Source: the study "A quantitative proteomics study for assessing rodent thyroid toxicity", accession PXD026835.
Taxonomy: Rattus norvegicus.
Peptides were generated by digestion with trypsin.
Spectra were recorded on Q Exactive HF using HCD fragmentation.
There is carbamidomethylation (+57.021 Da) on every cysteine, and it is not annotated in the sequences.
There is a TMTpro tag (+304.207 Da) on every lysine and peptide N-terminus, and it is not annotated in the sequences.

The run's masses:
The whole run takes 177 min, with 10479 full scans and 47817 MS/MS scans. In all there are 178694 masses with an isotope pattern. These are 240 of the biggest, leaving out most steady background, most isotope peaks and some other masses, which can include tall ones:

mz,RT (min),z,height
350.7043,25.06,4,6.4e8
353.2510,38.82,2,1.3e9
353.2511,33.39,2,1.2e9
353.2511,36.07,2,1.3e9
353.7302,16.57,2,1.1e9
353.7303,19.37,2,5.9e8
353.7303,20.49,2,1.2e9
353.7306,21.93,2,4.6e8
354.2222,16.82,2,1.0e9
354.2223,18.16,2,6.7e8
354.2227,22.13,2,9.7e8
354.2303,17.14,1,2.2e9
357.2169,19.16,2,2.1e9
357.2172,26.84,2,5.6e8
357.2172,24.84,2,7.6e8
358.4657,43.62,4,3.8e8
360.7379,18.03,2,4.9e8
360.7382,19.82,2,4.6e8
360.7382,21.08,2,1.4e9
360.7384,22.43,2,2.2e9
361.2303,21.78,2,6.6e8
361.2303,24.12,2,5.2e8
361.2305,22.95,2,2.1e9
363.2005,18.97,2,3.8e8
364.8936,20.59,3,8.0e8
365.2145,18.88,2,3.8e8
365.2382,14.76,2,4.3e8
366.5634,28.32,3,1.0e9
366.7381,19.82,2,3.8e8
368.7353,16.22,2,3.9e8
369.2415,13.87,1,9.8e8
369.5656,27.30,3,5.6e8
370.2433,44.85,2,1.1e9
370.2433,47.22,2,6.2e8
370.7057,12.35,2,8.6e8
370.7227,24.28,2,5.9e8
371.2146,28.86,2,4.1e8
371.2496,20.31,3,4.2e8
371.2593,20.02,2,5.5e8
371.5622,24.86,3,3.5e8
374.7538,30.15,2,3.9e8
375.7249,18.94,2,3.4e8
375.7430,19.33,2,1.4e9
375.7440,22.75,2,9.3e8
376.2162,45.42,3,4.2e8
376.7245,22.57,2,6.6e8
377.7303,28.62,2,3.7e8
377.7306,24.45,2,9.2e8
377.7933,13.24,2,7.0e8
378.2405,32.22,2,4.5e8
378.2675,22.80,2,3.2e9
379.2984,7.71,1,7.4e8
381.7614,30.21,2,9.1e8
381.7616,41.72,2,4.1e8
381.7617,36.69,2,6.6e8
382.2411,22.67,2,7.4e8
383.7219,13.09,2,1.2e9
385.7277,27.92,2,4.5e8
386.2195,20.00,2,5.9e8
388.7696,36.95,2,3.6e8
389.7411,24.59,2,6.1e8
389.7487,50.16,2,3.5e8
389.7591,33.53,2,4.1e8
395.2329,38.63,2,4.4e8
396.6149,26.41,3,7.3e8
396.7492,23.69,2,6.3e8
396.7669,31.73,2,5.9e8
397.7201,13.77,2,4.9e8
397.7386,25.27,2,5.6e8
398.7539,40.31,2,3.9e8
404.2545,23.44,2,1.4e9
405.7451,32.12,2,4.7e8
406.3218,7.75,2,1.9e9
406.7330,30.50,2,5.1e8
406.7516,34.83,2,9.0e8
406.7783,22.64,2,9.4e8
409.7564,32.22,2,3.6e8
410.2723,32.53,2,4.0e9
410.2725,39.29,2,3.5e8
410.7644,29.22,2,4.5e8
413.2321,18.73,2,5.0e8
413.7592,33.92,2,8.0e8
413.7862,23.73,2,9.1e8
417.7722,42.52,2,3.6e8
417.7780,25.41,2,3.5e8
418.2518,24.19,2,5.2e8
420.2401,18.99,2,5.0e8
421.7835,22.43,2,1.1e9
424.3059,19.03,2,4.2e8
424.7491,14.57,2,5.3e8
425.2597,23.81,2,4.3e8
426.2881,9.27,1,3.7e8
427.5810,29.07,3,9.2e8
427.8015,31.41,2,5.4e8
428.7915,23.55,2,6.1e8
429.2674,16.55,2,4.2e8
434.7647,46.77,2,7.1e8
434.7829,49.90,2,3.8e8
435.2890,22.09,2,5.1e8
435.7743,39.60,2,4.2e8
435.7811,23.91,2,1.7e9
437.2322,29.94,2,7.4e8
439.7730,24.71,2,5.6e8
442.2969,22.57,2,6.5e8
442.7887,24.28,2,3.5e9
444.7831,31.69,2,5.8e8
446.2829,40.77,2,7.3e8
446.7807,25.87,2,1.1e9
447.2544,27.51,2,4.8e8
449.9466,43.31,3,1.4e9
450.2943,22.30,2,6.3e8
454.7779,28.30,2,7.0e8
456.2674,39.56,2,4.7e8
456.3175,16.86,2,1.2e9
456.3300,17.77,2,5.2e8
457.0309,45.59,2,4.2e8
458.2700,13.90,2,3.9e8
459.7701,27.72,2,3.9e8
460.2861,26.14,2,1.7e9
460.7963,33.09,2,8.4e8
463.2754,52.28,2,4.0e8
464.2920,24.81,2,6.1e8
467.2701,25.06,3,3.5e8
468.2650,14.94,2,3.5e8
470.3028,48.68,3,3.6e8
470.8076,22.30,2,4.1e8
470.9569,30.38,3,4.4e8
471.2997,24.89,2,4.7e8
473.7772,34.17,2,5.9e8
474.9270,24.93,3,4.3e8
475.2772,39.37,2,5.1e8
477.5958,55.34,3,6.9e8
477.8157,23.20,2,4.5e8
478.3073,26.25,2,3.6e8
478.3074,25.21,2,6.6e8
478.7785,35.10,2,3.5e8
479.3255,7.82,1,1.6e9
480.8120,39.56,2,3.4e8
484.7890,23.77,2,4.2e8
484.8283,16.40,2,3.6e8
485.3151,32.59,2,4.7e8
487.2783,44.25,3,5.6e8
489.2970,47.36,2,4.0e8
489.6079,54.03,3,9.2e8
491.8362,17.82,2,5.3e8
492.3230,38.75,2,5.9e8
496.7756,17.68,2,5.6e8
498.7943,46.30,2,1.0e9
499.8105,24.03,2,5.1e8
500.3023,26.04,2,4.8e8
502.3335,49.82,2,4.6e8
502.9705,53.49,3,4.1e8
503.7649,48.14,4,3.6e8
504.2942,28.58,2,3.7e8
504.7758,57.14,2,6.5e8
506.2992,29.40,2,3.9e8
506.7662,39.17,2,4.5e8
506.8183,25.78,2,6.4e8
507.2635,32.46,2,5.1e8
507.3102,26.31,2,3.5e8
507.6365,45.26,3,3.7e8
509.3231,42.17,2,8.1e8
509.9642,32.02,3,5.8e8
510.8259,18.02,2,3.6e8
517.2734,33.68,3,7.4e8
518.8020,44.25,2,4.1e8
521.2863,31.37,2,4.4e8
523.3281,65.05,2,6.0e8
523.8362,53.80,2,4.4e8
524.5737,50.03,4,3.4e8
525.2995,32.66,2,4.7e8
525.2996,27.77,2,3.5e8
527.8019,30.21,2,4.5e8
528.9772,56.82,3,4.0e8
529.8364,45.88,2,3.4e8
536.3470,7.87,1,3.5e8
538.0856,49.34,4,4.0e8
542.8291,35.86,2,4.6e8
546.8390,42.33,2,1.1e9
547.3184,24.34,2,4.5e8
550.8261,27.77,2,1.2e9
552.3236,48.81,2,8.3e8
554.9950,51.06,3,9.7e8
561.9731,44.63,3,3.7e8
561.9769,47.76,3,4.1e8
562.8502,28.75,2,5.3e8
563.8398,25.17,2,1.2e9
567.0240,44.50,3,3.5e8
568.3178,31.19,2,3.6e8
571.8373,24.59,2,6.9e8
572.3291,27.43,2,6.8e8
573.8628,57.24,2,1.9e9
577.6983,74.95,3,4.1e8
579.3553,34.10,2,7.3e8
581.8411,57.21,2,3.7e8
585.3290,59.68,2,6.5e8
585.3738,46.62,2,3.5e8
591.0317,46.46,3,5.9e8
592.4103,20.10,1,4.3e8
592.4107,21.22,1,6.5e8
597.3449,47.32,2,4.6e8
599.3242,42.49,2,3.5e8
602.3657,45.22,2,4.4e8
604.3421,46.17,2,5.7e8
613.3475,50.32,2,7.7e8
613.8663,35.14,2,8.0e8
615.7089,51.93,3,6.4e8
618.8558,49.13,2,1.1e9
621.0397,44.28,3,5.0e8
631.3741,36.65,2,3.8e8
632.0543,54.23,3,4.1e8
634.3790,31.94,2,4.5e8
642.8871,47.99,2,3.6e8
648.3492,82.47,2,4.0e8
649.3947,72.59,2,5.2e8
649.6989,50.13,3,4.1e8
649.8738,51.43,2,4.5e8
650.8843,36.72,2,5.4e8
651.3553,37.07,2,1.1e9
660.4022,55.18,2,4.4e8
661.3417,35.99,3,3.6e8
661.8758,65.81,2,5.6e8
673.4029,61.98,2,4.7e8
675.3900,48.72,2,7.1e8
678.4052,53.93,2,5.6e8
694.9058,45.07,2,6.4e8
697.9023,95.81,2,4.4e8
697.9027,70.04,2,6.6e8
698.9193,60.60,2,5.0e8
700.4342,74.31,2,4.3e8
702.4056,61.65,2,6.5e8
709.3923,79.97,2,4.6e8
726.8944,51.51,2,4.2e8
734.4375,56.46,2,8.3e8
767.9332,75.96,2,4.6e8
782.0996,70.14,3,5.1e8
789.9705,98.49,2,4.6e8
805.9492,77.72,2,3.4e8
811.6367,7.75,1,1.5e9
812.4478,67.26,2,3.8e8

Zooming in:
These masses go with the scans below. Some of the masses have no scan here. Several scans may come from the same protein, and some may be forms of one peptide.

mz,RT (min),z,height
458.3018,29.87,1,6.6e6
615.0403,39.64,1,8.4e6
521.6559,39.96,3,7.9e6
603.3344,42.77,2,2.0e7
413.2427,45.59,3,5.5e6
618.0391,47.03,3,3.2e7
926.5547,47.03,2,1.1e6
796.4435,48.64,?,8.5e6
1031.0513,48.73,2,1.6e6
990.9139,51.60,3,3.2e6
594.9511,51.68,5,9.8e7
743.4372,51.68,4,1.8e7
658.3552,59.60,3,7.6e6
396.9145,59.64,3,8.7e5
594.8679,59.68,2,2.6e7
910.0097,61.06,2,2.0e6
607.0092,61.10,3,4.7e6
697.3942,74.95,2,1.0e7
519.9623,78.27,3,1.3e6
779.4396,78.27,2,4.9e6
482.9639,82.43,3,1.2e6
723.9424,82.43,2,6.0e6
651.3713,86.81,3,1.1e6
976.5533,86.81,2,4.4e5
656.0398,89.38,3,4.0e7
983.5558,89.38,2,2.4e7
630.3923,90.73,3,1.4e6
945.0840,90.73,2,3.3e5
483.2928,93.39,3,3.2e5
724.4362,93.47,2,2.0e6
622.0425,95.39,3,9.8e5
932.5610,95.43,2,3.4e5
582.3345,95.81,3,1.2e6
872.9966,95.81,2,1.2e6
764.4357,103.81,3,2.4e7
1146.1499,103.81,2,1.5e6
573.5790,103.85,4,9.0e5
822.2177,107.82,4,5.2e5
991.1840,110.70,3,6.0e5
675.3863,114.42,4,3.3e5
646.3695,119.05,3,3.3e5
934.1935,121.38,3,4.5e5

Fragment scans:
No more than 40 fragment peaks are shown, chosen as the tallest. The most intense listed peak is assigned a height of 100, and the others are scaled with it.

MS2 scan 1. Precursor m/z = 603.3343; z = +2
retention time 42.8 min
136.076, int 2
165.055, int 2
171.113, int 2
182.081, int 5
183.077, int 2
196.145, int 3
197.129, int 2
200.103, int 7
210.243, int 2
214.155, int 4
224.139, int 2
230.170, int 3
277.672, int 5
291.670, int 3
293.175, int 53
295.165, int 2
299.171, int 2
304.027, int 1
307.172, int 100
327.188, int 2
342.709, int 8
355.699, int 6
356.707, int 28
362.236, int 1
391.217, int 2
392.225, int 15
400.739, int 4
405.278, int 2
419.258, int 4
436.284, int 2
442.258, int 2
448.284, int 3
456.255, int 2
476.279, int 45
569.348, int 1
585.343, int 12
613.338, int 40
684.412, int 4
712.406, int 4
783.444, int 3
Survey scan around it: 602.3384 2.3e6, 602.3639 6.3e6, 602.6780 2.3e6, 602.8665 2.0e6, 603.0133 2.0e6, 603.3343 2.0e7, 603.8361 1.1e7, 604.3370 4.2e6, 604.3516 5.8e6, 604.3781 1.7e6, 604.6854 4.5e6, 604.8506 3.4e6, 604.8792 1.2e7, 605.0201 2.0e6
Interpreted peaks: b4(2+) (307.172); b3 (476.279); b4 (613.338); b5(2+) (356.707); b6(2+) (392.225); a4 (585.343); int AQ (200.103); y1 (182.081); b5 (712.406); a5 (684.412); b2 (419.258); b6 (783.444); a3 (448.284); b7(2+) (456.255); int VA (171.113); int VAQ (299.171); Imm-Y (136.076); y2 (295.165); b1 (362.236)
First choice: GGGHVAQIY (confident)
Protein: Small ribosomal subunit protein uS9 (Rps16, P62250)

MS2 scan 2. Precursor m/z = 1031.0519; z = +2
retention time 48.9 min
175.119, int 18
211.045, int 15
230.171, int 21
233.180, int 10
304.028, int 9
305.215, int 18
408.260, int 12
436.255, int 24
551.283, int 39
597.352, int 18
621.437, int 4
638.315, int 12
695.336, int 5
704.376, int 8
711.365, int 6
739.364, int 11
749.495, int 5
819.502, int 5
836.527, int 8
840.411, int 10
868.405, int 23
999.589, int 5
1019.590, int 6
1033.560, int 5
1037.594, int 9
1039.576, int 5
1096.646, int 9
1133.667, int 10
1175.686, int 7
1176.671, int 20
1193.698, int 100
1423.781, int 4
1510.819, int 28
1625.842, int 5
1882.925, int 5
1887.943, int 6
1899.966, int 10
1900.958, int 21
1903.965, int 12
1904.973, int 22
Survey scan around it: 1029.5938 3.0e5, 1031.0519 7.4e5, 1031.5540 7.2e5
Interpreted peaks: none
First choice: unknown

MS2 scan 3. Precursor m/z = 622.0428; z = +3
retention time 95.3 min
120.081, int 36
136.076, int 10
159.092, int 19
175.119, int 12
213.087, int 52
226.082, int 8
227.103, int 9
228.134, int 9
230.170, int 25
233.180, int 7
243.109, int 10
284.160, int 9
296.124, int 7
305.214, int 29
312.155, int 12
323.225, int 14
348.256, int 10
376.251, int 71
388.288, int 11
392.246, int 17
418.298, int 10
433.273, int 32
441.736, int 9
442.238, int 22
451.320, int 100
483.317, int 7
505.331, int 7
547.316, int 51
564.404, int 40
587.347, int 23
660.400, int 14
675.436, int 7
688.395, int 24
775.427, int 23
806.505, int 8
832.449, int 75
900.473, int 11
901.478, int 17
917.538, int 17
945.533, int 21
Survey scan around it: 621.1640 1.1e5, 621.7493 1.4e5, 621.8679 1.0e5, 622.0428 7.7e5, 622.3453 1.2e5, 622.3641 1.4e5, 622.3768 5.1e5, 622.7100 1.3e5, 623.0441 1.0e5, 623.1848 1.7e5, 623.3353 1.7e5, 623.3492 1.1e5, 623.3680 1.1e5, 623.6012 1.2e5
Interpreted peaks: y1 (451.320); b5 (832.449); b2 (547.316); y2 (564.404); b1 (433.273); tag ion (305.214); b4 (775.427); b6 (945.533); a6 (917.538); b3 (660.400); int NQ (243.109); int NL (228.134); y4 (806.505); y3-NH3 (675.436)
First choice: QNLDGLLNQLK (confident)
Protein: Cytoplasmic dynein 1 heavy chain 1 (Dync1h1, P38650)

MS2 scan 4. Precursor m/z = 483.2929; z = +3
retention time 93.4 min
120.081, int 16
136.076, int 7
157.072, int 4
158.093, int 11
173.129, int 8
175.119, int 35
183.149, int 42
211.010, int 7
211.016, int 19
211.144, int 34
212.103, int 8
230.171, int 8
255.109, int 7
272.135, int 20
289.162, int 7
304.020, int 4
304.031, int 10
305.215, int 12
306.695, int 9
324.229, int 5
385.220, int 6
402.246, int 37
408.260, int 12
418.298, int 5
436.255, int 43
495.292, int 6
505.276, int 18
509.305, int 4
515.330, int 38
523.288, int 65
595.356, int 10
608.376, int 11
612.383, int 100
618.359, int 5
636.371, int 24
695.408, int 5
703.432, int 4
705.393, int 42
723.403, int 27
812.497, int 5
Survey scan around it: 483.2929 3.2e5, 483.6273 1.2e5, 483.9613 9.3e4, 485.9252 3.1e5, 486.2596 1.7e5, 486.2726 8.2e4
Interpreted peaks: y5 (612.383); b2 (523.288); b1 (436.255); int LP-CO (183.149); b4-H2O (705.393); y4 (515.330); y3 (402.246); y1 (175.119); int LP (211.144); b4 (723.403); b3 (636.371); y2-NH3 (272.135); b2-H2O (505.276); tag ion (305.215); a1 (408.260); a3 (608.376); y1-NH3 (158.093); y5-NH3 (595.356); y5(2+) (306.695); y2 (289.162); y3-NH3 (385.220); a2 (495.292); int LPL (324.229); b3-H2O (618.359); a4 (695.408); y7 (812.497)
First choice: MSLSLPLINR (confident)
Protein: GDH/6PGL endoplasmic bifunctional protein (H6pd, A6IUC4)

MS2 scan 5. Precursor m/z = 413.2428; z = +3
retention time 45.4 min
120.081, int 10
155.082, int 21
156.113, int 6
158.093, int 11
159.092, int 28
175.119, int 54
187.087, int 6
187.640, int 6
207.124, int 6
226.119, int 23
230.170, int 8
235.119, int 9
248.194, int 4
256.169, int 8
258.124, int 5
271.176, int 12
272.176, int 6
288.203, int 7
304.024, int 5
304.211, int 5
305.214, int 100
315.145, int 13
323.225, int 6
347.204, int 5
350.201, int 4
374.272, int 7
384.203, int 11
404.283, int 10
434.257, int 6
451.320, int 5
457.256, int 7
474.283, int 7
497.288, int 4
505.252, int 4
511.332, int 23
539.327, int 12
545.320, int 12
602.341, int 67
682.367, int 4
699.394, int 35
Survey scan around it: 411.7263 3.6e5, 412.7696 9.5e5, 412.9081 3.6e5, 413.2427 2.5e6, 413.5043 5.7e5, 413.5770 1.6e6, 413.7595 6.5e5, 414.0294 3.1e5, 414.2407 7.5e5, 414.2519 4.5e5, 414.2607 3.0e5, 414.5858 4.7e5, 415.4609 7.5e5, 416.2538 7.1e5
Interpreted peaks: tag ion (305.214); y5 (602.341); y1 (175.119); y6 (699.394); Imm-W (159.092); a2 (511.332); int PGA (226.119); int PG (155.082); int GAW (315.145); y4 (545.320); b2 (539.327); y2-NH3 (271.176); y1-NH3 (158.093); int HP (235.119); y2 (288.203); y3 (474.283); y3-NH3 (457.256); a1 (374.272); int HP-CO (207.124); int AW (258.124); b4(2+) (347.204); y6-NH3 (682.367); y6(2+) (350.201)
First choice: PHPGAWLR (confident)
Protein: GDH/6PGL endoplasmic bifunctional protein (H6pd, A6IUC4)

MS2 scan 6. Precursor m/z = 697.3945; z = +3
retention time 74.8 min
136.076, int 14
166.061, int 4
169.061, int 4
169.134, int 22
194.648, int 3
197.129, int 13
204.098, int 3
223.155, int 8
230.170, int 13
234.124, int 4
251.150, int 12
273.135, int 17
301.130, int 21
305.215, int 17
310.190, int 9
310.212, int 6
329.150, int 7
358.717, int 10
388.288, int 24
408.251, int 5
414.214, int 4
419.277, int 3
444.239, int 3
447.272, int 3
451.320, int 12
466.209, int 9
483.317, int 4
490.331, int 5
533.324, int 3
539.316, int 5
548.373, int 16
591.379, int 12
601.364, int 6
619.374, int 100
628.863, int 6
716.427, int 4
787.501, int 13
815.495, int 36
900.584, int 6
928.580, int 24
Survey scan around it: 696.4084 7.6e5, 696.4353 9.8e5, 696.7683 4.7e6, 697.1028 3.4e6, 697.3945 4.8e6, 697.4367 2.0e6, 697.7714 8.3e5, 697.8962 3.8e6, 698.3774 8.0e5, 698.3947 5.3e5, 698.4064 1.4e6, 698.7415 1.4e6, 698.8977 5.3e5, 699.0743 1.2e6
Interpreted peaks: b4 (619.374); tag ion (305.215); a4 (591.379); b4-H2O (601.364); y7(2+) (533.324)
First choice: AATATMATSGSARKR via the M+2 peak (tentative)
Protein: Eukaryotic initiation factor 4A-III (Eif4a3, Q3B8Q2), if the peptide is right

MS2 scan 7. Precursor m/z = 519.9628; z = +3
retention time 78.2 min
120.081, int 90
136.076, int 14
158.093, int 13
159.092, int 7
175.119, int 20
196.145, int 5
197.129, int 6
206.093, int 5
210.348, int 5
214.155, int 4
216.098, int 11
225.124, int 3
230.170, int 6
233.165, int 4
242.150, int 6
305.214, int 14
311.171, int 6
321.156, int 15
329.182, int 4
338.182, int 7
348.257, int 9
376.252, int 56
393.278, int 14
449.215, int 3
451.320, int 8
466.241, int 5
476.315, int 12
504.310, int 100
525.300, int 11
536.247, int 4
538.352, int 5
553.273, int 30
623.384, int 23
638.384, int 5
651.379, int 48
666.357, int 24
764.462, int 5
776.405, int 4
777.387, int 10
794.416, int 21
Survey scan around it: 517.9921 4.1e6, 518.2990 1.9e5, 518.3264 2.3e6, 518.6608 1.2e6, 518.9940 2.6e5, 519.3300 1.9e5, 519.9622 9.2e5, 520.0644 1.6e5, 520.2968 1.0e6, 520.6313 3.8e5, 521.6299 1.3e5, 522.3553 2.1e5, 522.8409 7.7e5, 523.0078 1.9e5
Interpreted peaks: b2 (504.310); Imm-F (120.081); b1 (376.252); b3 (651.379); y4 (553.273); y5 (666.357); a3 (623.384); y6 (794.416); y1 (175.119); y2-NH3 (321.156); tag ion (305.214); Imm-Y (136.076); y1-NH3 (158.093); a2 (476.315); int SQ (216.098); y6-NH3 (777.387); a1 (348.257); y2 (338.182); int LQ (242.150); int QLS-H2O (311.171); y3 (466.241); b4 (764.462); int LQ-CO (214.155); y6-H2O (776.405); y4-NH3 (536.247); int QLS (329.182); y3-NH3 (449.215)
First choice: AQFLQLSQYR (confident)
Protein: GDH/6PGL endoplasmic bifunctional protein (H6pd, A6IUC4)

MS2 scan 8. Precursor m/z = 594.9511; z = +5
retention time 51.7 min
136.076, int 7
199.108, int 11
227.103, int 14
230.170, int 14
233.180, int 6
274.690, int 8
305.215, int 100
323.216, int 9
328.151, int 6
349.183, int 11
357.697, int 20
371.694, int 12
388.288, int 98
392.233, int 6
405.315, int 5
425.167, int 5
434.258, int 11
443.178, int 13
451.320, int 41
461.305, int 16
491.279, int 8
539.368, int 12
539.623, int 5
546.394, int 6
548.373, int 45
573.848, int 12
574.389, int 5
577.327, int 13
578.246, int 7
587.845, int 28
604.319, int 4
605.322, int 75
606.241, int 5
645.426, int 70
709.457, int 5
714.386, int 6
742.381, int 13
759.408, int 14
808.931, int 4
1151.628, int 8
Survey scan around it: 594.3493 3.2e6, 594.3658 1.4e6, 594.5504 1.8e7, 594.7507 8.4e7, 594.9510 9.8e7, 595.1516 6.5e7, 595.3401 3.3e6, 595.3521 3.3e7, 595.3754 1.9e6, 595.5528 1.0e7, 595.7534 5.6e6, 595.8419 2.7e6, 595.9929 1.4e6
Interpreted peaks: tag ion (305.215); b3 (605.322); y3 (645.426); y2 (548.373); y1 (451.320); b5(2+) (587.845); int PE (227.103); int PETD (443.178); a3 (577.327); b4 (742.381); y4(2+) (539.368); b4(2+) (371.694); b1 (434.258); int PE-CO (199.108); y3(2+) (323.216); b2 (491.279); y2(2+) (274.690); Imm-Y (136.076); int PET (328.151); a4 (714.386); b5(3+) (392.233); int LK (546.394); b9(3+) (539.623); int PETDY (606.241); int YLK (709.457); b9(2+) (808.931)
First choice: EGNHKPETDYLKPPK via the M+1 peak (confident)
Protein: Arginase-1 (Arg1, P07824)

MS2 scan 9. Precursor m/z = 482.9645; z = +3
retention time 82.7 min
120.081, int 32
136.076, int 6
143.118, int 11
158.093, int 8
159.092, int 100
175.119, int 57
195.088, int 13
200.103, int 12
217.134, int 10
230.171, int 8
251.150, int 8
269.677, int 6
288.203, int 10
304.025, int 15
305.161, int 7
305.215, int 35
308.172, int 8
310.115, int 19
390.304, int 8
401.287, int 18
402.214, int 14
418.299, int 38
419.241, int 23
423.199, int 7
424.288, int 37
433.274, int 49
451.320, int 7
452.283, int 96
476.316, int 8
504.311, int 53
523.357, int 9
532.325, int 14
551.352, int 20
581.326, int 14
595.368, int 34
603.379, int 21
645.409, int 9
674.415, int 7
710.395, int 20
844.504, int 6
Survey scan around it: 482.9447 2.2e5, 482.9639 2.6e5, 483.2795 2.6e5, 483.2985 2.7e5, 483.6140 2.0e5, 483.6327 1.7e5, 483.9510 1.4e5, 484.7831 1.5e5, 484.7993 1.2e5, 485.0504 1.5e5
Interpreted peaks: y1 (175.119); b2 (504.311); b1 (433.274); tag ion (305.215); Imm-F (120.081); y3 (419.241); b3 (603.379); y4 (532.325); y3-NH3 (402.214); y5 (645.409); y1-NH3 (158.093); a2 (476.316); b4 (674.415); y2-NH3 (305.161); y7 (844.504)
First choice: QAVAQILPFR (confident)
Protein: GDH/6PGL endoplasmic bifunctional protein (H6pd, A6IUC4)

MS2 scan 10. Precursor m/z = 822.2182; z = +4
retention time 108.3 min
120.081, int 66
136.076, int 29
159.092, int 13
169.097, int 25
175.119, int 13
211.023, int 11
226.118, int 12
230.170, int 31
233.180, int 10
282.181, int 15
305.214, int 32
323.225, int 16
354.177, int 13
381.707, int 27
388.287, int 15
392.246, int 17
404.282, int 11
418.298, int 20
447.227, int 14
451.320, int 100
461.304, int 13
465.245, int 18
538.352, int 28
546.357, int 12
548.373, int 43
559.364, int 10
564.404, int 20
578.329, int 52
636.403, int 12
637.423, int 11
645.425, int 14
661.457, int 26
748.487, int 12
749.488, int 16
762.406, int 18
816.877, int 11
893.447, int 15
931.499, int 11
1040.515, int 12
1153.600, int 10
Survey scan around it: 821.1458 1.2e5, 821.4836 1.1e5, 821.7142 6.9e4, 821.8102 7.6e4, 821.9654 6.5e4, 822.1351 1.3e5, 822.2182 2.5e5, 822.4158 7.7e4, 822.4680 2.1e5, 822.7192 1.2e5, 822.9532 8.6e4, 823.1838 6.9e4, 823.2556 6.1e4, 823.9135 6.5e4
Interpreted peaks: y1 (451.320); Imm-F (120.081); b2 (578.329); tag ion (305.214); Imm-Y (136.076); y2 (538.352); b1 (465.245); int PAI (282.181); int PQQ (354.177); b5 (931.499); y3 (637.423)
First choice: CLPQQIVFYIGHGELGHPAILVSK via the M+1 peak (fairly confident)
Protein: GDH/6PGL endoplasmic bifunctional protein (H6pd, A6IUC4)

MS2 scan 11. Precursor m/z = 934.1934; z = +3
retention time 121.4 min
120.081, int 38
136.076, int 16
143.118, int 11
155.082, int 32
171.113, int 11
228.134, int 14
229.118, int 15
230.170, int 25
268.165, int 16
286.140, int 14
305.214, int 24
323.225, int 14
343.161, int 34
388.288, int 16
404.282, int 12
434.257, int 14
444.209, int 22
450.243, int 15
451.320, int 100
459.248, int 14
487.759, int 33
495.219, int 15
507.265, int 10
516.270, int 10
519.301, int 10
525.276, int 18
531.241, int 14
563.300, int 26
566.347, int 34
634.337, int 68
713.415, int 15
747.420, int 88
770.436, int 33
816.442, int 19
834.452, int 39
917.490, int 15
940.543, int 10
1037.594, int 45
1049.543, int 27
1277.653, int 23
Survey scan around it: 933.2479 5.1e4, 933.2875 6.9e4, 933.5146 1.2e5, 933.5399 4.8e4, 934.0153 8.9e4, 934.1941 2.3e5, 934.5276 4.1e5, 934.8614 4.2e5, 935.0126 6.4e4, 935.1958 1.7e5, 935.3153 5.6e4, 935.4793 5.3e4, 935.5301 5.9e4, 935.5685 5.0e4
Interpreted peaks: y1 (451.320); b4 (747.420); b3 (634.337); y7 (1037.594); b5 (834.452); Imm-F (120.081); int GGLD (343.161); y2 (566.347); y4 (770.436); int PG (155.082); b8 (1049.543); b2 (563.300); tag ion (305.214); b10 (1277.653); b5-H2O (816.442); int LPG (268.165); b6-H2O (917.490); int LD (229.118); y3 (713.415); int GGL (228.134); int GLD (286.140); b1 (434.257); int GL (171.113); int GL-CO (143.118); y7(2+) (519.301); y6 (940.543)
First choice: EEALSTGGLDLIFLPGLGFDK (confident)
Protein: 5-formyltetrahydrofolate cyclo-ligase (Mthfs, A0ABK0LXC0)

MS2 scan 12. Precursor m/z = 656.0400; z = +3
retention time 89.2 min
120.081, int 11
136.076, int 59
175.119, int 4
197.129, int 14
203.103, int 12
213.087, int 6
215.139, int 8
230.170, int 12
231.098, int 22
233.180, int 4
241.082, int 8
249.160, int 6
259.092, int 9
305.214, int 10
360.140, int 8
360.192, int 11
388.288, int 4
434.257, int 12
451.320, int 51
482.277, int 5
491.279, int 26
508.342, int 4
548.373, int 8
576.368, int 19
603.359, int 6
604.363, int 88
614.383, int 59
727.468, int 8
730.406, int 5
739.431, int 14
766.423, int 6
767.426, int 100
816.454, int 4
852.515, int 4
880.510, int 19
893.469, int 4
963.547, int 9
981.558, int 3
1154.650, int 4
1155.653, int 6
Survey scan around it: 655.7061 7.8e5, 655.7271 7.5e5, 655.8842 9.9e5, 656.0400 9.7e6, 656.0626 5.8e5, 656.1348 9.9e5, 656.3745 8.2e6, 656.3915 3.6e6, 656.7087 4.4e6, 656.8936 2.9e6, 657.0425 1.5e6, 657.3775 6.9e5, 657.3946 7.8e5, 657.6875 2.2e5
Interpreted peaks: b4 (767.426); b3 (604.363); Imm-Y (136.076); y2 (614.383); y1 (451.320); b2 (491.279); int TE (231.098); a3 (576.368); b5 (880.510); a4 (739.431); int IT-H2O (197.129); int TE-CO (203.103); b1 (434.257); tag ion (305.214); b6-H2O (963.547); int EE (259.092); y3 (727.468); int IT (215.139); int EE-H2O (241.082); int TEE (360.140); int TE-H2O (213.087); a5 (852.515); b6 (981.558)
First choice: EGLYITEEIYK (confident)
Protein: Arginase-1 (Arg1, P07824)

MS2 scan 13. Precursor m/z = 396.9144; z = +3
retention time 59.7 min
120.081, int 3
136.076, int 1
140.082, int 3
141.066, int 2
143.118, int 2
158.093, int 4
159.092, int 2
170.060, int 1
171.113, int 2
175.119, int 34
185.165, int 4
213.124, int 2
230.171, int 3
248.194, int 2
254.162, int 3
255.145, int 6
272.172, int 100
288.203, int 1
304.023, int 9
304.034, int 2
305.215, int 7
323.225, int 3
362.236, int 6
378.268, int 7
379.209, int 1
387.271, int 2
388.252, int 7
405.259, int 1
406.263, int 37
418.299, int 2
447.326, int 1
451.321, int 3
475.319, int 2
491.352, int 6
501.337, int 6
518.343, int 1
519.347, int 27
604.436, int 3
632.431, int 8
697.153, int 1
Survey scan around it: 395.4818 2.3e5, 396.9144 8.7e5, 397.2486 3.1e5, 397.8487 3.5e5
Interpreted peaks: y2 (272.172); b1 (406.263); y1 (175.119); b2 (519.347); b3 (632.431); tag ion (305.215); a1 (378.268); y2-NH3 (255.145); b2-H2O (501.337); a2 (491.352); y1-NH3 (158.093); y2-H2O (254.162); a3 (604.436); int VA-CO (143.118); int VA (171.113)
First choice: TLLVADPR (fairly confident)
Protein: Small ribosomal subunit protein uS9 (Rps16, P62250)

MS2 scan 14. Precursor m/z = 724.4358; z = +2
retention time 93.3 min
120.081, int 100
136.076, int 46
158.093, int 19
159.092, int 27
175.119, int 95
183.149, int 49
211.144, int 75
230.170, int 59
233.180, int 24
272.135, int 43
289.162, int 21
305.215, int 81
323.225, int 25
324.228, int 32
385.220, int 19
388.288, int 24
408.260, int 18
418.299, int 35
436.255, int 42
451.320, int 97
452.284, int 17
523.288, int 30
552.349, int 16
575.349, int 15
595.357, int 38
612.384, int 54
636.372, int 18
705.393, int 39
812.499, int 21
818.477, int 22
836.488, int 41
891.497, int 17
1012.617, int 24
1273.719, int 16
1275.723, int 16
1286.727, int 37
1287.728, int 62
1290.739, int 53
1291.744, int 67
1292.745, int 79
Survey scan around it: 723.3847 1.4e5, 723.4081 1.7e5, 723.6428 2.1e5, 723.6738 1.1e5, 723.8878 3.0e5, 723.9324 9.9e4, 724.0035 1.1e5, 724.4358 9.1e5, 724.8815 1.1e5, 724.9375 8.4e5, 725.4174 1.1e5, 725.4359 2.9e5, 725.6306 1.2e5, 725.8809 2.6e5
Same neutral mass as scan 4, at another charge and at about the same time. Recurring here: that scan's b1, b2, b3, y1, y2, y5 and y7.
Interpreted peaks: y1 (175.119); tag ion (305.215); y5 (612.384); y2-NH3 (272.135); b1 (436.255); b5 (836.488); b4-H2O (705.393); y5-NH3 (595.357); int LPL (324.228); b2 (523.288); y9 (1012.617); b5-H2O (818.477); y2 (289.162); y7 (812.499); y3-NH3 (385.220); y1-NH3 (158.093); a1 (408.260); b3 (636.372)
First choice: MSLSLPLINR (confident)
Protein: GDH/6PGL endoplasmic bifunctional protein (H6pd, A6IUC4)

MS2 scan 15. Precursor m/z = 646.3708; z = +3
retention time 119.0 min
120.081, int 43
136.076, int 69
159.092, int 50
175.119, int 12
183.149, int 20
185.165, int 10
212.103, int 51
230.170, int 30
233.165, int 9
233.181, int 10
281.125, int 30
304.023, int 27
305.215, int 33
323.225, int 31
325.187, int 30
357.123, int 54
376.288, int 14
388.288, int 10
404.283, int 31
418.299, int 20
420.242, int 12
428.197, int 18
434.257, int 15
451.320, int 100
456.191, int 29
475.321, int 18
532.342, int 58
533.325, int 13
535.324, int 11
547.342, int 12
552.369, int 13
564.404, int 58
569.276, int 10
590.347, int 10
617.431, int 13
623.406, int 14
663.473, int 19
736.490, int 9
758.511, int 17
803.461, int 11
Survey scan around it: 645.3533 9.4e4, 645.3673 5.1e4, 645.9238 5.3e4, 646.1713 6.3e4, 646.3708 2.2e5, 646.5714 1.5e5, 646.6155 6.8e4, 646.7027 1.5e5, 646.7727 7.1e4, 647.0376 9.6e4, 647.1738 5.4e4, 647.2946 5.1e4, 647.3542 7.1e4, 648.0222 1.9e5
Interpreted peaks: none
First choice: unassigned

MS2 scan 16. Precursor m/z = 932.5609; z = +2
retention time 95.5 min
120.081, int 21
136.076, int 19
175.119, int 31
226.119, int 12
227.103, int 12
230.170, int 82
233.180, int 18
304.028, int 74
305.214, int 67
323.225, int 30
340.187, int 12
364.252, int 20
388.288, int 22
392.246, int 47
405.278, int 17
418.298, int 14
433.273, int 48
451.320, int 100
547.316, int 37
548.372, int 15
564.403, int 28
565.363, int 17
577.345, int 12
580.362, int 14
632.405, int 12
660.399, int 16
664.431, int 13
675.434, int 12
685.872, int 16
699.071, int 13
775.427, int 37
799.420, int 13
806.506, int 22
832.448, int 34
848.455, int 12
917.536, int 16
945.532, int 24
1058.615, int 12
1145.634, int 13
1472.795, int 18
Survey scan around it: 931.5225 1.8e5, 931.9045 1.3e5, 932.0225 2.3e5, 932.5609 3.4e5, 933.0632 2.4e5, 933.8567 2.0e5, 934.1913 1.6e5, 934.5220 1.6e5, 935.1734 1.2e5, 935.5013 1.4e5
The same neutral mass as scan 3, at another charge and at about the same time. The peaks in common include scan 3's b2, b3, b4, b5, b6, y1, y2 and y4.
Interpreted peaks: y1 (451.320); tag ion (305.214); b1 (433.273); b4 (775.427); b2 (547.316); b5 (832.448); y2 (564.403); b6 (945.532); y4 (806.506); a1 (405.278); b3 (660.399); a6 (917.536); a3 (632.405); y3-NH3 (675.434); b7 (1058.615)
First choice: QNLDGLLNQLK (confident)
Protein: Cytoplasmic dynein 1 heavy chain 1 (Dync1h1, P38650)

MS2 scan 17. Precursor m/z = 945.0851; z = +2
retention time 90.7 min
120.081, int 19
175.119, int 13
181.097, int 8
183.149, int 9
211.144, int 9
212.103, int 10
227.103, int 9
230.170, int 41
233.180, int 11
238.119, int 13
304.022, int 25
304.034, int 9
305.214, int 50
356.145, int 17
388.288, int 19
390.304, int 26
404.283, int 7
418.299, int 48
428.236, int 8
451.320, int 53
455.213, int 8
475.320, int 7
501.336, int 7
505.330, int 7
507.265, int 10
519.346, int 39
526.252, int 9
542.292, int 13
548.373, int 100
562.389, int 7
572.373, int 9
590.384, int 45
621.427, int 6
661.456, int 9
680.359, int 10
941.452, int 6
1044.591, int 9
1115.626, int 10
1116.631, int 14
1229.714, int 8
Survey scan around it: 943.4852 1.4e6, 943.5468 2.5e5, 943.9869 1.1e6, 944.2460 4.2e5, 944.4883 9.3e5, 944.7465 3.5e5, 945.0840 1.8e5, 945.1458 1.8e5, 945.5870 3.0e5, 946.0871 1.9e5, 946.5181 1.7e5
Interpreted peaks: y2 (548.373); y1 (451.320); tag ion (305.214); b1 (418.299); b3 (590.384); b2 (519.346); a1 (390.304); int PEE (356.145); b8 (1115.626); b7 (1044.591); int PE (227.103); int PEEVA (526.252); b3-H2O (572.373); int LP (211.144); int LP-CO (183.149); y3 (661.456); int PEEV (455.213); b2-H2O (501.336); a3 (562.389)
First choice: LTAPEEVALLPK (confident)
Protein: 5-formyltetrahydrofolate cyclo-ligase (Mthfs, A0ABK0LXC0)

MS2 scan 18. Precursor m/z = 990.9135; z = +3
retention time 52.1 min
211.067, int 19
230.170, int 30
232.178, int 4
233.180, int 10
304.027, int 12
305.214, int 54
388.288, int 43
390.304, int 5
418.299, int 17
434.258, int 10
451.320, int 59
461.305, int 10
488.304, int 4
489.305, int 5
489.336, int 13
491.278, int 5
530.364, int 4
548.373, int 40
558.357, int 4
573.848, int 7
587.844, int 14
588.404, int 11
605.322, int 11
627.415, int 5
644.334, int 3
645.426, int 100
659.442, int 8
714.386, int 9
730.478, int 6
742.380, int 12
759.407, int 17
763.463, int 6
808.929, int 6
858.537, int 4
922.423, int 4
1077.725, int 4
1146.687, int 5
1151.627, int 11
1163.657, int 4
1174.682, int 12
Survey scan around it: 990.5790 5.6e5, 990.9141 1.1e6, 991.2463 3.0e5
Interpreted peaks: y3 (645.426); y1 (451.320); tag ion (305.214); y2 (548.373); b5(2+) (587.844); b5 (1174.682); b4 (742.380); b3 (605.322); b1 (434.258); a4 (714.386); b9(2+) (808.929); y3-H2O (627.415); b2 (491.278); a5 (1146.687); y4 (1077.725); y2-H2O (530.364)
First choice: EGNHKPETDYLKPPK via the M+1 peak (confident)
Protein: Arginase-1 (Arg1, P07824)

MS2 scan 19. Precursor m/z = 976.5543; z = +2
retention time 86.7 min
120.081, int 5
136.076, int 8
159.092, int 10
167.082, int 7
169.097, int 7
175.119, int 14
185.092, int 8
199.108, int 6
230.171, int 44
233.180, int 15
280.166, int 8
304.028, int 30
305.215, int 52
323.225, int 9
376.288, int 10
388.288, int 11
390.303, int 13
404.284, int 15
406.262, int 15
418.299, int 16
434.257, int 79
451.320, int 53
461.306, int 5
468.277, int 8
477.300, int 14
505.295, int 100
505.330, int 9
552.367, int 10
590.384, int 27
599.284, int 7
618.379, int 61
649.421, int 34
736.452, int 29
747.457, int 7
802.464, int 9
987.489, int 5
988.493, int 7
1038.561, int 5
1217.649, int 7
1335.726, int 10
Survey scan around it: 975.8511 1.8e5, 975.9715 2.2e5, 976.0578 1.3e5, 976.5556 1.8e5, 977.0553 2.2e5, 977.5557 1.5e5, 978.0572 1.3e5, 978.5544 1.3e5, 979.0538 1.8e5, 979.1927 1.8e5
Interpreted peaks: b2 (505.295); b1 (434.257); b3 (618.379); y1 (451.320); tag ion (305.215); y3 (649.421); y4 (736.452); a3 (590.384); a1 (406.262); a2 (477.300); Imm-W (159.092); y2 (552.367); b5 (802.464); int PS (185.092); int PSIWD (599.284); int PS-H2O (167.082); int PT (199.108)
First choice: EALPSIWDSPTK (confident)
Protein: Dolichyl-phosphate beta-glucosyltransferase (Alg5, A6JVD5)

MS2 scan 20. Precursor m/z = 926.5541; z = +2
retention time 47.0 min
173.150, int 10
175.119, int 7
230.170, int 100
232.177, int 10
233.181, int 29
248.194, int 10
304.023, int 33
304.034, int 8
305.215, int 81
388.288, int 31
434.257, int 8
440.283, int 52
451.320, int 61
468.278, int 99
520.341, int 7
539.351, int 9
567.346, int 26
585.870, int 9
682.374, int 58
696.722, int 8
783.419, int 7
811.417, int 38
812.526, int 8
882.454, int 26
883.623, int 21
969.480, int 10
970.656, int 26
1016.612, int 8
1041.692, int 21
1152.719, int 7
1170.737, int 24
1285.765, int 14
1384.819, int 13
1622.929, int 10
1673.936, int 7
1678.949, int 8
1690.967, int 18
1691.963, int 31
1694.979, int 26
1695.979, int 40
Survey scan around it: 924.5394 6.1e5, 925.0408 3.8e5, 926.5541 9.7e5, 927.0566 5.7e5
Interpreted peaks: b1 (468.278); tag ion (305.215); y1 (451.320); b3 (682.374); a1 (440.283); b4 (811.417); b5 (882.454); b2 (567.346); y3 (970.656); y5 (1170.737); y2 (883.623); y4 (1041.692); y6 (1285.765); y7 (1384.819); b6 (969.480); y5(2+) (585.870); a2 (539.351); y5-H2O (1152.719); a4 (783.419); int SK (520.341)
First choice: YVDEASKK (confident)
Protein: Small ribosomal subunit protein uS9 (Rps16, P62250)

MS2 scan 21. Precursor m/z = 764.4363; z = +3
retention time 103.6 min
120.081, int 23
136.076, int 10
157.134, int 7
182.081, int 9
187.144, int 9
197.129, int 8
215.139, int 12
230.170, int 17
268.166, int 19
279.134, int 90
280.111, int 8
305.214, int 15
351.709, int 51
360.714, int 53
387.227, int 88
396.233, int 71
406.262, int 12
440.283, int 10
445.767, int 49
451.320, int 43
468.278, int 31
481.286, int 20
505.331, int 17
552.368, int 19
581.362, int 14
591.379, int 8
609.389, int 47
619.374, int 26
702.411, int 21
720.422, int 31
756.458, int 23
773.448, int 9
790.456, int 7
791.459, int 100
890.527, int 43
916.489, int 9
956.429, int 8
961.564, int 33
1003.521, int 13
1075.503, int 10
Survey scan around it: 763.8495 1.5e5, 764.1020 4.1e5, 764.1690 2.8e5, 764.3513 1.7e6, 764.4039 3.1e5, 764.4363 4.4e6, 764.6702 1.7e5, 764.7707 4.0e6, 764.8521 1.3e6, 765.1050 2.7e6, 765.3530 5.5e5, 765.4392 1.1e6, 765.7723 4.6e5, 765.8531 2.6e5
Interpreted peaks: b5 (791.459); y3 (609.389); b6 (890.527); y1 (451.320); b7 (961.564); b4 (720.422); b3 (619.374); Imm-F (120.081); y4 (756.458); b4-H2O (702.411); y2 (552.368); b2 (505.331); tag ion (305.214); y6 (1003.521); b1 (406.262); int LT (215.139); y5 (916.489); b5-H2O (773.448); int LT-CO (187.144); int LT-H2O (197.129); a3 (591.379)
First choice: TVNTAVALTLSCFGTK (confident)
Protein: Arginase-1 (Arg1, P07824)

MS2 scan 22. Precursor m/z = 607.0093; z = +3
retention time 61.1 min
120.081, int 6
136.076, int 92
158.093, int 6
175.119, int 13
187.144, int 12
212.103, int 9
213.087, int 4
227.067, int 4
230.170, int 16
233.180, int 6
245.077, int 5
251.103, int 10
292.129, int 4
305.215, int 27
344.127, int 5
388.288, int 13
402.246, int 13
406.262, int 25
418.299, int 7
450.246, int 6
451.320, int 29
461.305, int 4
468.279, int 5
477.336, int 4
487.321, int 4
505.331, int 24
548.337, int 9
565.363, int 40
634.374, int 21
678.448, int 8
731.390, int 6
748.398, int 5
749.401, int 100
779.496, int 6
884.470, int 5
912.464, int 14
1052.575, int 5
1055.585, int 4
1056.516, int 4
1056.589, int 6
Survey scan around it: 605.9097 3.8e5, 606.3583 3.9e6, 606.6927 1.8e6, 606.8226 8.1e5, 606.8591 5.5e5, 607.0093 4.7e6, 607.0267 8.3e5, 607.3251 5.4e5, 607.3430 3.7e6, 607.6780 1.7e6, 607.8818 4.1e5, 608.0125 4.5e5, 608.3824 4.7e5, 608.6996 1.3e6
Interpreted peaks: b4 (749.401); Imm-Y (136.076); y2 (565.363); y1 (451.320); tag ion (305.215); b1 (406.262); b2 (505.331); b3 (634.374); b5 (912.464); y2-NH3 (548.337); y3 (678.448); b4-H2O (731.390); y4 (779.496); a5 (884.470); int ED (245.077); b2-H2O (487.321); a2 (477.336); int ED-H2O (227.067); int YQ (292.129)
First choice: TVEDYQTLNK (confident)
Protein: GDH/6PGL endoplasmic bifunctional protein (H6pd, A6IUC4)

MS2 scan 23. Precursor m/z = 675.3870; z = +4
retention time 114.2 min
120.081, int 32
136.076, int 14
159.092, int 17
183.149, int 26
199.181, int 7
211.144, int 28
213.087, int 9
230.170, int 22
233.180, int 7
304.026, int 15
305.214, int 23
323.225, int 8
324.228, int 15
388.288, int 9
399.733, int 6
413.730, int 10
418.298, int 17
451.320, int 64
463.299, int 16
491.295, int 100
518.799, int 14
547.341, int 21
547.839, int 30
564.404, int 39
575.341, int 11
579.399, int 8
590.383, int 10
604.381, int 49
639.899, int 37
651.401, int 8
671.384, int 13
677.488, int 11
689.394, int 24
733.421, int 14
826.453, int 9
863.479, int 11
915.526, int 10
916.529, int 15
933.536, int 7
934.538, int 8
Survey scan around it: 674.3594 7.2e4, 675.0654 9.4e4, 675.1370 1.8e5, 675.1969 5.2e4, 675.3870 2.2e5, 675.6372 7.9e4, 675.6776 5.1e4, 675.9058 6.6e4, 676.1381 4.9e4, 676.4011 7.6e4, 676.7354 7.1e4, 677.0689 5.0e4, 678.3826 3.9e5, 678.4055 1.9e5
Interpreted peaks: none
First choice: not identified

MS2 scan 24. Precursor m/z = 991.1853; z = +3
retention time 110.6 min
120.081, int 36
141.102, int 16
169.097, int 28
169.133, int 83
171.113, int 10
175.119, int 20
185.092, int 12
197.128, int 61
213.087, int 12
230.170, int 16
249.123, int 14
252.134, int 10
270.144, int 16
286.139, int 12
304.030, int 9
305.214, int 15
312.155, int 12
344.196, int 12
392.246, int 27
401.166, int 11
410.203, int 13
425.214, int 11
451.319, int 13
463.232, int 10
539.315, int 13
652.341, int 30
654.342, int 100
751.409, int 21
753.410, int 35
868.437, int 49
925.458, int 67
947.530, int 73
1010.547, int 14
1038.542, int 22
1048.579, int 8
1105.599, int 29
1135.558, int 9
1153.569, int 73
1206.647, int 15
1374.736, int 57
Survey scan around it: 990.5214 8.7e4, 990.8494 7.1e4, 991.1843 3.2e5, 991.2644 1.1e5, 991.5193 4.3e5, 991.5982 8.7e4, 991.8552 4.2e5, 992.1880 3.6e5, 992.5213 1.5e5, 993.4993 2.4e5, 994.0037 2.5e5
Interpreted peaks: b3 (654.342); int PV-CO (169.133); b8 (1153.569); y9 (947.530); b6 (925.458); int PV (197.128); y14 (1374.736); b5 (868.437); Imm-F (120.081); b4 (753.410); y6 (652.341); y11 (1105.599); int PA (169.097); b1 (392.246); b7 (1038.542); y7 (751.409); y1 (175.119); int TPA (270.144); int PA-CO (141.102); y12 (1206.647); tag ion (305.214); int FT (249.123); a7 (1010.547); b2 (539.315); int PVF (344.196); int DP-CO (185.092); int DPV (312.155); int DGL (286.139); int DP (213.087); y3 (425.214); int DGLD (401.166); int GL (171.113); int TPA-H2O (252.134); b8-H2O (1135.558); y10 (1048.579)
First choice: SFDVDGLDPVFTPATGTPVVGGLSYR (confident)
Protein: Arginase-1 (Arg1, P07824)

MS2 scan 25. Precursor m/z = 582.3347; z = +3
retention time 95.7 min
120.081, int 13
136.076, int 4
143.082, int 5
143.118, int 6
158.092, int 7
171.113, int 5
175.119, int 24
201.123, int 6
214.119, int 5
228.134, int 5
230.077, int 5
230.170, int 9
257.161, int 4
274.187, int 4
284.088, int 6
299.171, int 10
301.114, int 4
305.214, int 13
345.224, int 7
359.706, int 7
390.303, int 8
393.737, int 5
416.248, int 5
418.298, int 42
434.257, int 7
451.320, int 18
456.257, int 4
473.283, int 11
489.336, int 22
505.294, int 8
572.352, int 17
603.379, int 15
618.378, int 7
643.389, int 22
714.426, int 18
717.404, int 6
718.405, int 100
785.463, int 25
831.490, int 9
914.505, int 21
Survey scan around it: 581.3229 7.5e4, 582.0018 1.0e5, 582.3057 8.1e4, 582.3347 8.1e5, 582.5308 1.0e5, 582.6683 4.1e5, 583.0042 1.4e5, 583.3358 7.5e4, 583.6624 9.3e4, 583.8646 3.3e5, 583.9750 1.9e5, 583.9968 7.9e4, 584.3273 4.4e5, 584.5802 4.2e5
Interpreted peaks: b4 (718.405); b1 (418.298); y8 (785.463); y1 (175.119); y6 (643.389); b2 (489.336); y9 (914.505); y7 (714.426); y5 (572.352); b3 (603.379); tag ion (305.214); y4 (473.283); int AVQ (299.171); b5 (831.490); a1 (390.303); y10-H2O(2+) (505.294); y1-NH3 (158.092); y3 (345.224); int AV-CO (143.118); int ND (230.077); int VQ (228.134); int AA (143.082); int AV (171.113); int AAA (214.119); y2 (274.187); int AND (301.114); y4-NH3 (456.257); y2-NH3 (257.161)
First choice: LANDIEAAAVQAVR (confident)
Protein: GDH/6PGL endoplasmic bifunctional protein (H6pd, A6IUC4)

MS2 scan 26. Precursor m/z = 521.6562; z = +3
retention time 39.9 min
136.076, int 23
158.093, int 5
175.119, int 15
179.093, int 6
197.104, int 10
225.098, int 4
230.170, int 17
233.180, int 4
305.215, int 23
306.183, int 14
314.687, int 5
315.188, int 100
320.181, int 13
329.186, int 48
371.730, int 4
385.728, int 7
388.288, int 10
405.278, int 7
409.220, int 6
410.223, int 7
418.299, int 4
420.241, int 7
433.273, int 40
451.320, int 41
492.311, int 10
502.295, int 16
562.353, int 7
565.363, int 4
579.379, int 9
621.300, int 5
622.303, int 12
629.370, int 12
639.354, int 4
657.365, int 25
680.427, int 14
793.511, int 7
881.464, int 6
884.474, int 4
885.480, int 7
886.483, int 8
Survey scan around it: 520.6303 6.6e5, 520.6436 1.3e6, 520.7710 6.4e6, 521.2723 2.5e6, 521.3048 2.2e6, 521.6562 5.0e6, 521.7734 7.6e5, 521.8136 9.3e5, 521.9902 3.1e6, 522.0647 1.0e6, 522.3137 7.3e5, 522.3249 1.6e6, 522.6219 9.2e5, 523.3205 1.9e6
Interpreted peaks: b3(2+) (329.186); y1 (451.320); b1 (433.273); b3 (657.365); tag ion (305.215); b2-H2O (502.295); y3 (680.427); b3-H2O(2+) (320.181); a3 (629.370); int SH-CO (197.104); a2 (492.311); y2 (579.379); y2-NH3 (562.353); b4(2+) (385.728); a1 (405.278); y4 (793.511); b3-H2O (639.354); int SH (225.098)
First choice: QSHLLTQK (confident)
Protein: 5-formyltetrahydrofolate cyclo-ligase (Mthfs, A0ABK0LXC0)

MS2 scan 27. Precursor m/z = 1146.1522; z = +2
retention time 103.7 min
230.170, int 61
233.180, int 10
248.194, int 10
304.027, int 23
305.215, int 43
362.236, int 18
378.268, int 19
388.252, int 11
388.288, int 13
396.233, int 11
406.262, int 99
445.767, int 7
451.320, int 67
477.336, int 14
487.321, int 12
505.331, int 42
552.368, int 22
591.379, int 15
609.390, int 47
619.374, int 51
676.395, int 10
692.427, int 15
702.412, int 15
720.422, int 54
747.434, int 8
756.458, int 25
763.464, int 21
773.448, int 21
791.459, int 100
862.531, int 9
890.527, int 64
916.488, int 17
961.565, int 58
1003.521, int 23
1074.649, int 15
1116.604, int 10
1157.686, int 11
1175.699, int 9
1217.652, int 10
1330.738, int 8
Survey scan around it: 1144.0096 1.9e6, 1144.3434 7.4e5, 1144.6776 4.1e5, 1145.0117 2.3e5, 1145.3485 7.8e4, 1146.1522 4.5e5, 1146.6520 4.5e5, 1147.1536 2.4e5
The same neutral mass as scan 21, at another charge and at about the same time. Shared peaks include that scan's b6, b7, y1, y2, y3, y4, y5 and y6.
Interpreted peaks: b5 (791.459); b1 (406.262); y1 (451.320); b6 (890.527); b7 (961.565); b4 (720.422); b3 (619.374); y3 (609.390); tag ion (305.215); b2 (505.331); y4 (756.458); y6 (1003.521); y2 (552.368); a5 (763.464); b5-H2O (773.448); a1 (378.268); y5 (916.488); a4 (692.427); a3 (591.379); b4-H2O (702.412); b8 (1074.649); a2 (477.336); b2-H2O (487.321); b9-H2O (1157.686); y8 (1217.652); y7 (1116.604); b9 (1175.699); a6 (862.531); y9 (1330.738)
First choice: TVNTAVALTLSCFGTK (confident)
Protein: Arginase-1 (Arg1, P07824)

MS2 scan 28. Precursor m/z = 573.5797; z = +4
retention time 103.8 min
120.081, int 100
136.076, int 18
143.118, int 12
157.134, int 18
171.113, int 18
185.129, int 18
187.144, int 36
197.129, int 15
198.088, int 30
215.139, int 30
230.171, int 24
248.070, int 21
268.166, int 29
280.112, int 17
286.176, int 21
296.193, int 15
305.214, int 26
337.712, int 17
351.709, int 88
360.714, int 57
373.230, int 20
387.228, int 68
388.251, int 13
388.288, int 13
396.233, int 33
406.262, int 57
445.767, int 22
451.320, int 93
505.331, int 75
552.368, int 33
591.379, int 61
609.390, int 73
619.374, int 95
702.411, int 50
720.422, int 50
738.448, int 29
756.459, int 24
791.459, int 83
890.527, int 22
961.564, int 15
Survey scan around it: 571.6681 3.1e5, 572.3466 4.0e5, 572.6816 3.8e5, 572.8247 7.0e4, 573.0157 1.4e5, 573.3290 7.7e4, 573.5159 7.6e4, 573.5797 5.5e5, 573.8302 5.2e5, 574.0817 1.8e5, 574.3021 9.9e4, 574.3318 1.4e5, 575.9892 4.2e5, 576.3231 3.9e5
Same neutral mass as scan 27, in a different charge state and at about the same time. The peaks in common include that scan's b4, b5, b6, b7, y1, y2, y3 and y4.
Interpreted peaks: Imm-F (120.081); b3 (619.374); y1 (451.320); b5 (791.459); b2 (505.331); y3 (609.390); a3 (591.379); b1 (406.262); b4 (720.422); b4-H2O (702.411); int LT-CO (187.144); y2 (552.368); int LT (215.139); y4-H2O (738.448); int ALT-H2O (268.166); tag ion (305.214); y4 (756.459); b6 (890.527); int ALT (286.176); int SC (248.070); int AV (171.113); int AL-CO (157.134); int AL (185.129); b7 (961.564); y3-H2O(2+) (296.193); int LT-H2O (197.129); int AV-CO (143.118)
First choice: TVNTAVALTLSCFGTK (confident)
Protein: Arginase-1 (Arg1, P07824)

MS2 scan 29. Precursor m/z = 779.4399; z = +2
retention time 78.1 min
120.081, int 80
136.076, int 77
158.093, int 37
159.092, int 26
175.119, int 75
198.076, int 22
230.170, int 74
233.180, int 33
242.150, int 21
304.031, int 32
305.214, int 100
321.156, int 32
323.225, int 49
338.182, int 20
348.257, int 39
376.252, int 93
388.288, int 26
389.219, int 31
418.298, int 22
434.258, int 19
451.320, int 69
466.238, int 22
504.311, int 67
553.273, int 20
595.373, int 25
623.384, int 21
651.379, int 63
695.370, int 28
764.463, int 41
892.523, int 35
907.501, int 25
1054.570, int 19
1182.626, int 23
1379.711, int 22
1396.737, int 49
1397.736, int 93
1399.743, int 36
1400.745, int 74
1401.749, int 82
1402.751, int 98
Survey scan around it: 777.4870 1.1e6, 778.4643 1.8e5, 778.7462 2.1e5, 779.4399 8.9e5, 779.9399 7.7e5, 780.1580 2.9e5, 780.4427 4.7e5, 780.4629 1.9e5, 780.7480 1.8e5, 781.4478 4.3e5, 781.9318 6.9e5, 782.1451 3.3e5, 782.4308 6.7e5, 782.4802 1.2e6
The same neutral mass as scan 7, in a different charge state and at about the same time. Shared peaks include scan 7's b1, b2, b3, b4, y1, y2, y3 and y4.
Interpreted peaks: tag ion (305.214); b1 (376.252); Imm-F (120.081); Imm-Y (136.076); y1 (175.119); b2 (504.311); b3 (651.379); b4 (764.463); a1 (348.257); y1-NH3 (158.093); b5 (892.523); y2-NH3 (321.156); int QFL (389.219); y7 (907.501); y9 (1182.626); y3 (466.238); a3 (623.384); int LQ (242.150); y4 (553.273); y2 (338.182); y8 (1054.570)
First choice: AQFLQLSQYR (confident)
Protein: GDH/6PGL endoplasmic bifunctional protein (H6pd, A6IUC4)

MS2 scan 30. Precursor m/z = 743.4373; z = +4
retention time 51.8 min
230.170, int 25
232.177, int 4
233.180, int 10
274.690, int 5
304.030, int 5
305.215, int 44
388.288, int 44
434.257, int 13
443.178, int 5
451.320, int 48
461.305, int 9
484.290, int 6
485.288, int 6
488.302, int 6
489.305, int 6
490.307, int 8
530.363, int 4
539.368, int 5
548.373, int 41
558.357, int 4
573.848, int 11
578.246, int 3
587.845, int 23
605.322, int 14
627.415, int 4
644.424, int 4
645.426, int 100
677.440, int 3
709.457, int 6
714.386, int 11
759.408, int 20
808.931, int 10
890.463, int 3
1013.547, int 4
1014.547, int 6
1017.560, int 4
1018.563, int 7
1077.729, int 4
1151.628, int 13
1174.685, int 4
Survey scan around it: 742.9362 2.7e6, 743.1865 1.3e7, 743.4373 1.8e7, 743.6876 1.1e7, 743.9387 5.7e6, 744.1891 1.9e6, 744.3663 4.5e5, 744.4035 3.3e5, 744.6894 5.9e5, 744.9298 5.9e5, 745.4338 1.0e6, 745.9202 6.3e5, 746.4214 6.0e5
Interpreted peaks: y3 (645.426); y1 (451.320); tag ion (305.215); y2 (548.373); b5(2+) (587.845); b3 (605.322); b1 (434.257); b9(2+) (808.931); y7(3+) (490.307); int YLK (709.457); int PETD (443.178); y4(2+) (539.368); y2(2+) (274.690); b5 (1174.685); y3-H2O (627.415); y2-H2O (530.363); y4 (1077.729); y6(2+) (677.440); b10(2+) (890.463)
First choice: EGNHKPETDYLKPPK via the M+1 peak (confident)
Protein: Arginase-1 (Arg1, P07824)

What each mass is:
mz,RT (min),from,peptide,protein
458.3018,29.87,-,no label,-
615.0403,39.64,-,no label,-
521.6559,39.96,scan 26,QSHLLTQK,Mthfs
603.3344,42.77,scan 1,GGGHVAQIY,Rps16
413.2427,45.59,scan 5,PHPGAWLR,H6pd
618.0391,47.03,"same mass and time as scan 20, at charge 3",YVDEASKK,Rps16
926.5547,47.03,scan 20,YVDEASKK,Rps16
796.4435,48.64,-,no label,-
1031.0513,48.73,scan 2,no label,-
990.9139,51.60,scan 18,EGNHKPETDYLKPPK via the M+1 peak,Arg1
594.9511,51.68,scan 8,EGNHKPETDYLKPPK via the M+1 peak,Arg1
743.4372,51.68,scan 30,EGNHKPETDYLKPPK via the M+1 peak,Arg1
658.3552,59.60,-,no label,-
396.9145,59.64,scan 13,TLLVADPR,Rps16
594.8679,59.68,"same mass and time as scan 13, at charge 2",TLLVADPR,Rps16
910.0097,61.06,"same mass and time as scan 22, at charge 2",TVEDYQTLNK,H6pd
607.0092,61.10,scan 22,TVEDYQTLNK,H6pd
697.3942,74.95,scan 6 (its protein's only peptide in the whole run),AATATMATSGSARKR via the M+2 peak (uncertain),"Eif4a3, if the peptide is right (rests on one peptide)"
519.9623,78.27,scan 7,AQFLQLSQYR,H6pd
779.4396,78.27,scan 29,AQFLQLSQYR,H6pd
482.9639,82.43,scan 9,QAVAQILPFR,H6pd
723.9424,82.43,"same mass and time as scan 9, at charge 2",QAVAQILPFR,H6pd
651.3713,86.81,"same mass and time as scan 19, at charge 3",EALPSIWDSPTK,Alg5
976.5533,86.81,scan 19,EALPSIWDSPTK,Alg5
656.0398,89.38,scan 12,EGLYITEEIYK,Arg1
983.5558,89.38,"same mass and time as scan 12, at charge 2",EGLYITEEIYK,Arg1
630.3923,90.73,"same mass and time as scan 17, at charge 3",LTAPEEVALLPK,Mthfs
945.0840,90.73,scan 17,LTAPEEVALLPK,Mthfs
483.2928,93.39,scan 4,MSLSLPLINR,H6pd
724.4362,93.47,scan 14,MSLSLPLINR,H6pd
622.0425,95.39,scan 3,QNLDGLLNQLK,Dync1h1
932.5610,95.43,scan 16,QNLDGLLNQLK,Dync1h1
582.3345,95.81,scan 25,LANDIEAAAVQAVR,H6pd
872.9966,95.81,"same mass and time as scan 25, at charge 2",LANDIEAAAVQAVR,H6pd
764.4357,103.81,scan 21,TVNTAVALTLSCFGTK,Arg1
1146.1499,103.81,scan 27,TVNTAVALTLSCFGTK,Arg1
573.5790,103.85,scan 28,TVNTAVALTLSCFGTK,Arg1
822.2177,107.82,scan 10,CLPQQIVFYIGHGELGHPAILVSK via the M+1 peak,H6pd
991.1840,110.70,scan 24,SFDVDGLDPVFTPATGTPVVGGLSYR,Arg1
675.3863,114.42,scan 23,no label,-
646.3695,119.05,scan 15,no label,-
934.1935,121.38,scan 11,EEALSTGGLDLIFLPGLGFDK,Mthfs

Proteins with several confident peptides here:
- Scans 1, 13 and 20: 3 peptides of Small ribosomal subunit protein uS9 (Rps16, P62250). These scans cover residues 74-82, 99-106 and 118-125 of its 146 residues.
- Scans 4, 5, 7, 9, 10, 14, 22, 25 and 29: 7 peptides of GDH/6PGL endoplasmic bifunctional protein (H6pd, A6IUC4). These scans cover residues 105-114, 118-127, 167-174, 214-223, 398-421, 573-586 and 735-744 of its 797 residues.
- Scans 8, 12, 18, 21, 24, 27, 28 and 30: 4 peptides of Arginase-1 (Arg1, P07824). These scans cover residues 230-266, 292-307 and 309-323 of its 323 residues.
- Scans 11, 17 and 26: 3 peptides of 5-formyltetrahydrofolate cyclo-ligase (Mthfs, A0ABK0LXC0). These scans cover residues 32-39, 95-106 and 121-141 of its 271 residues.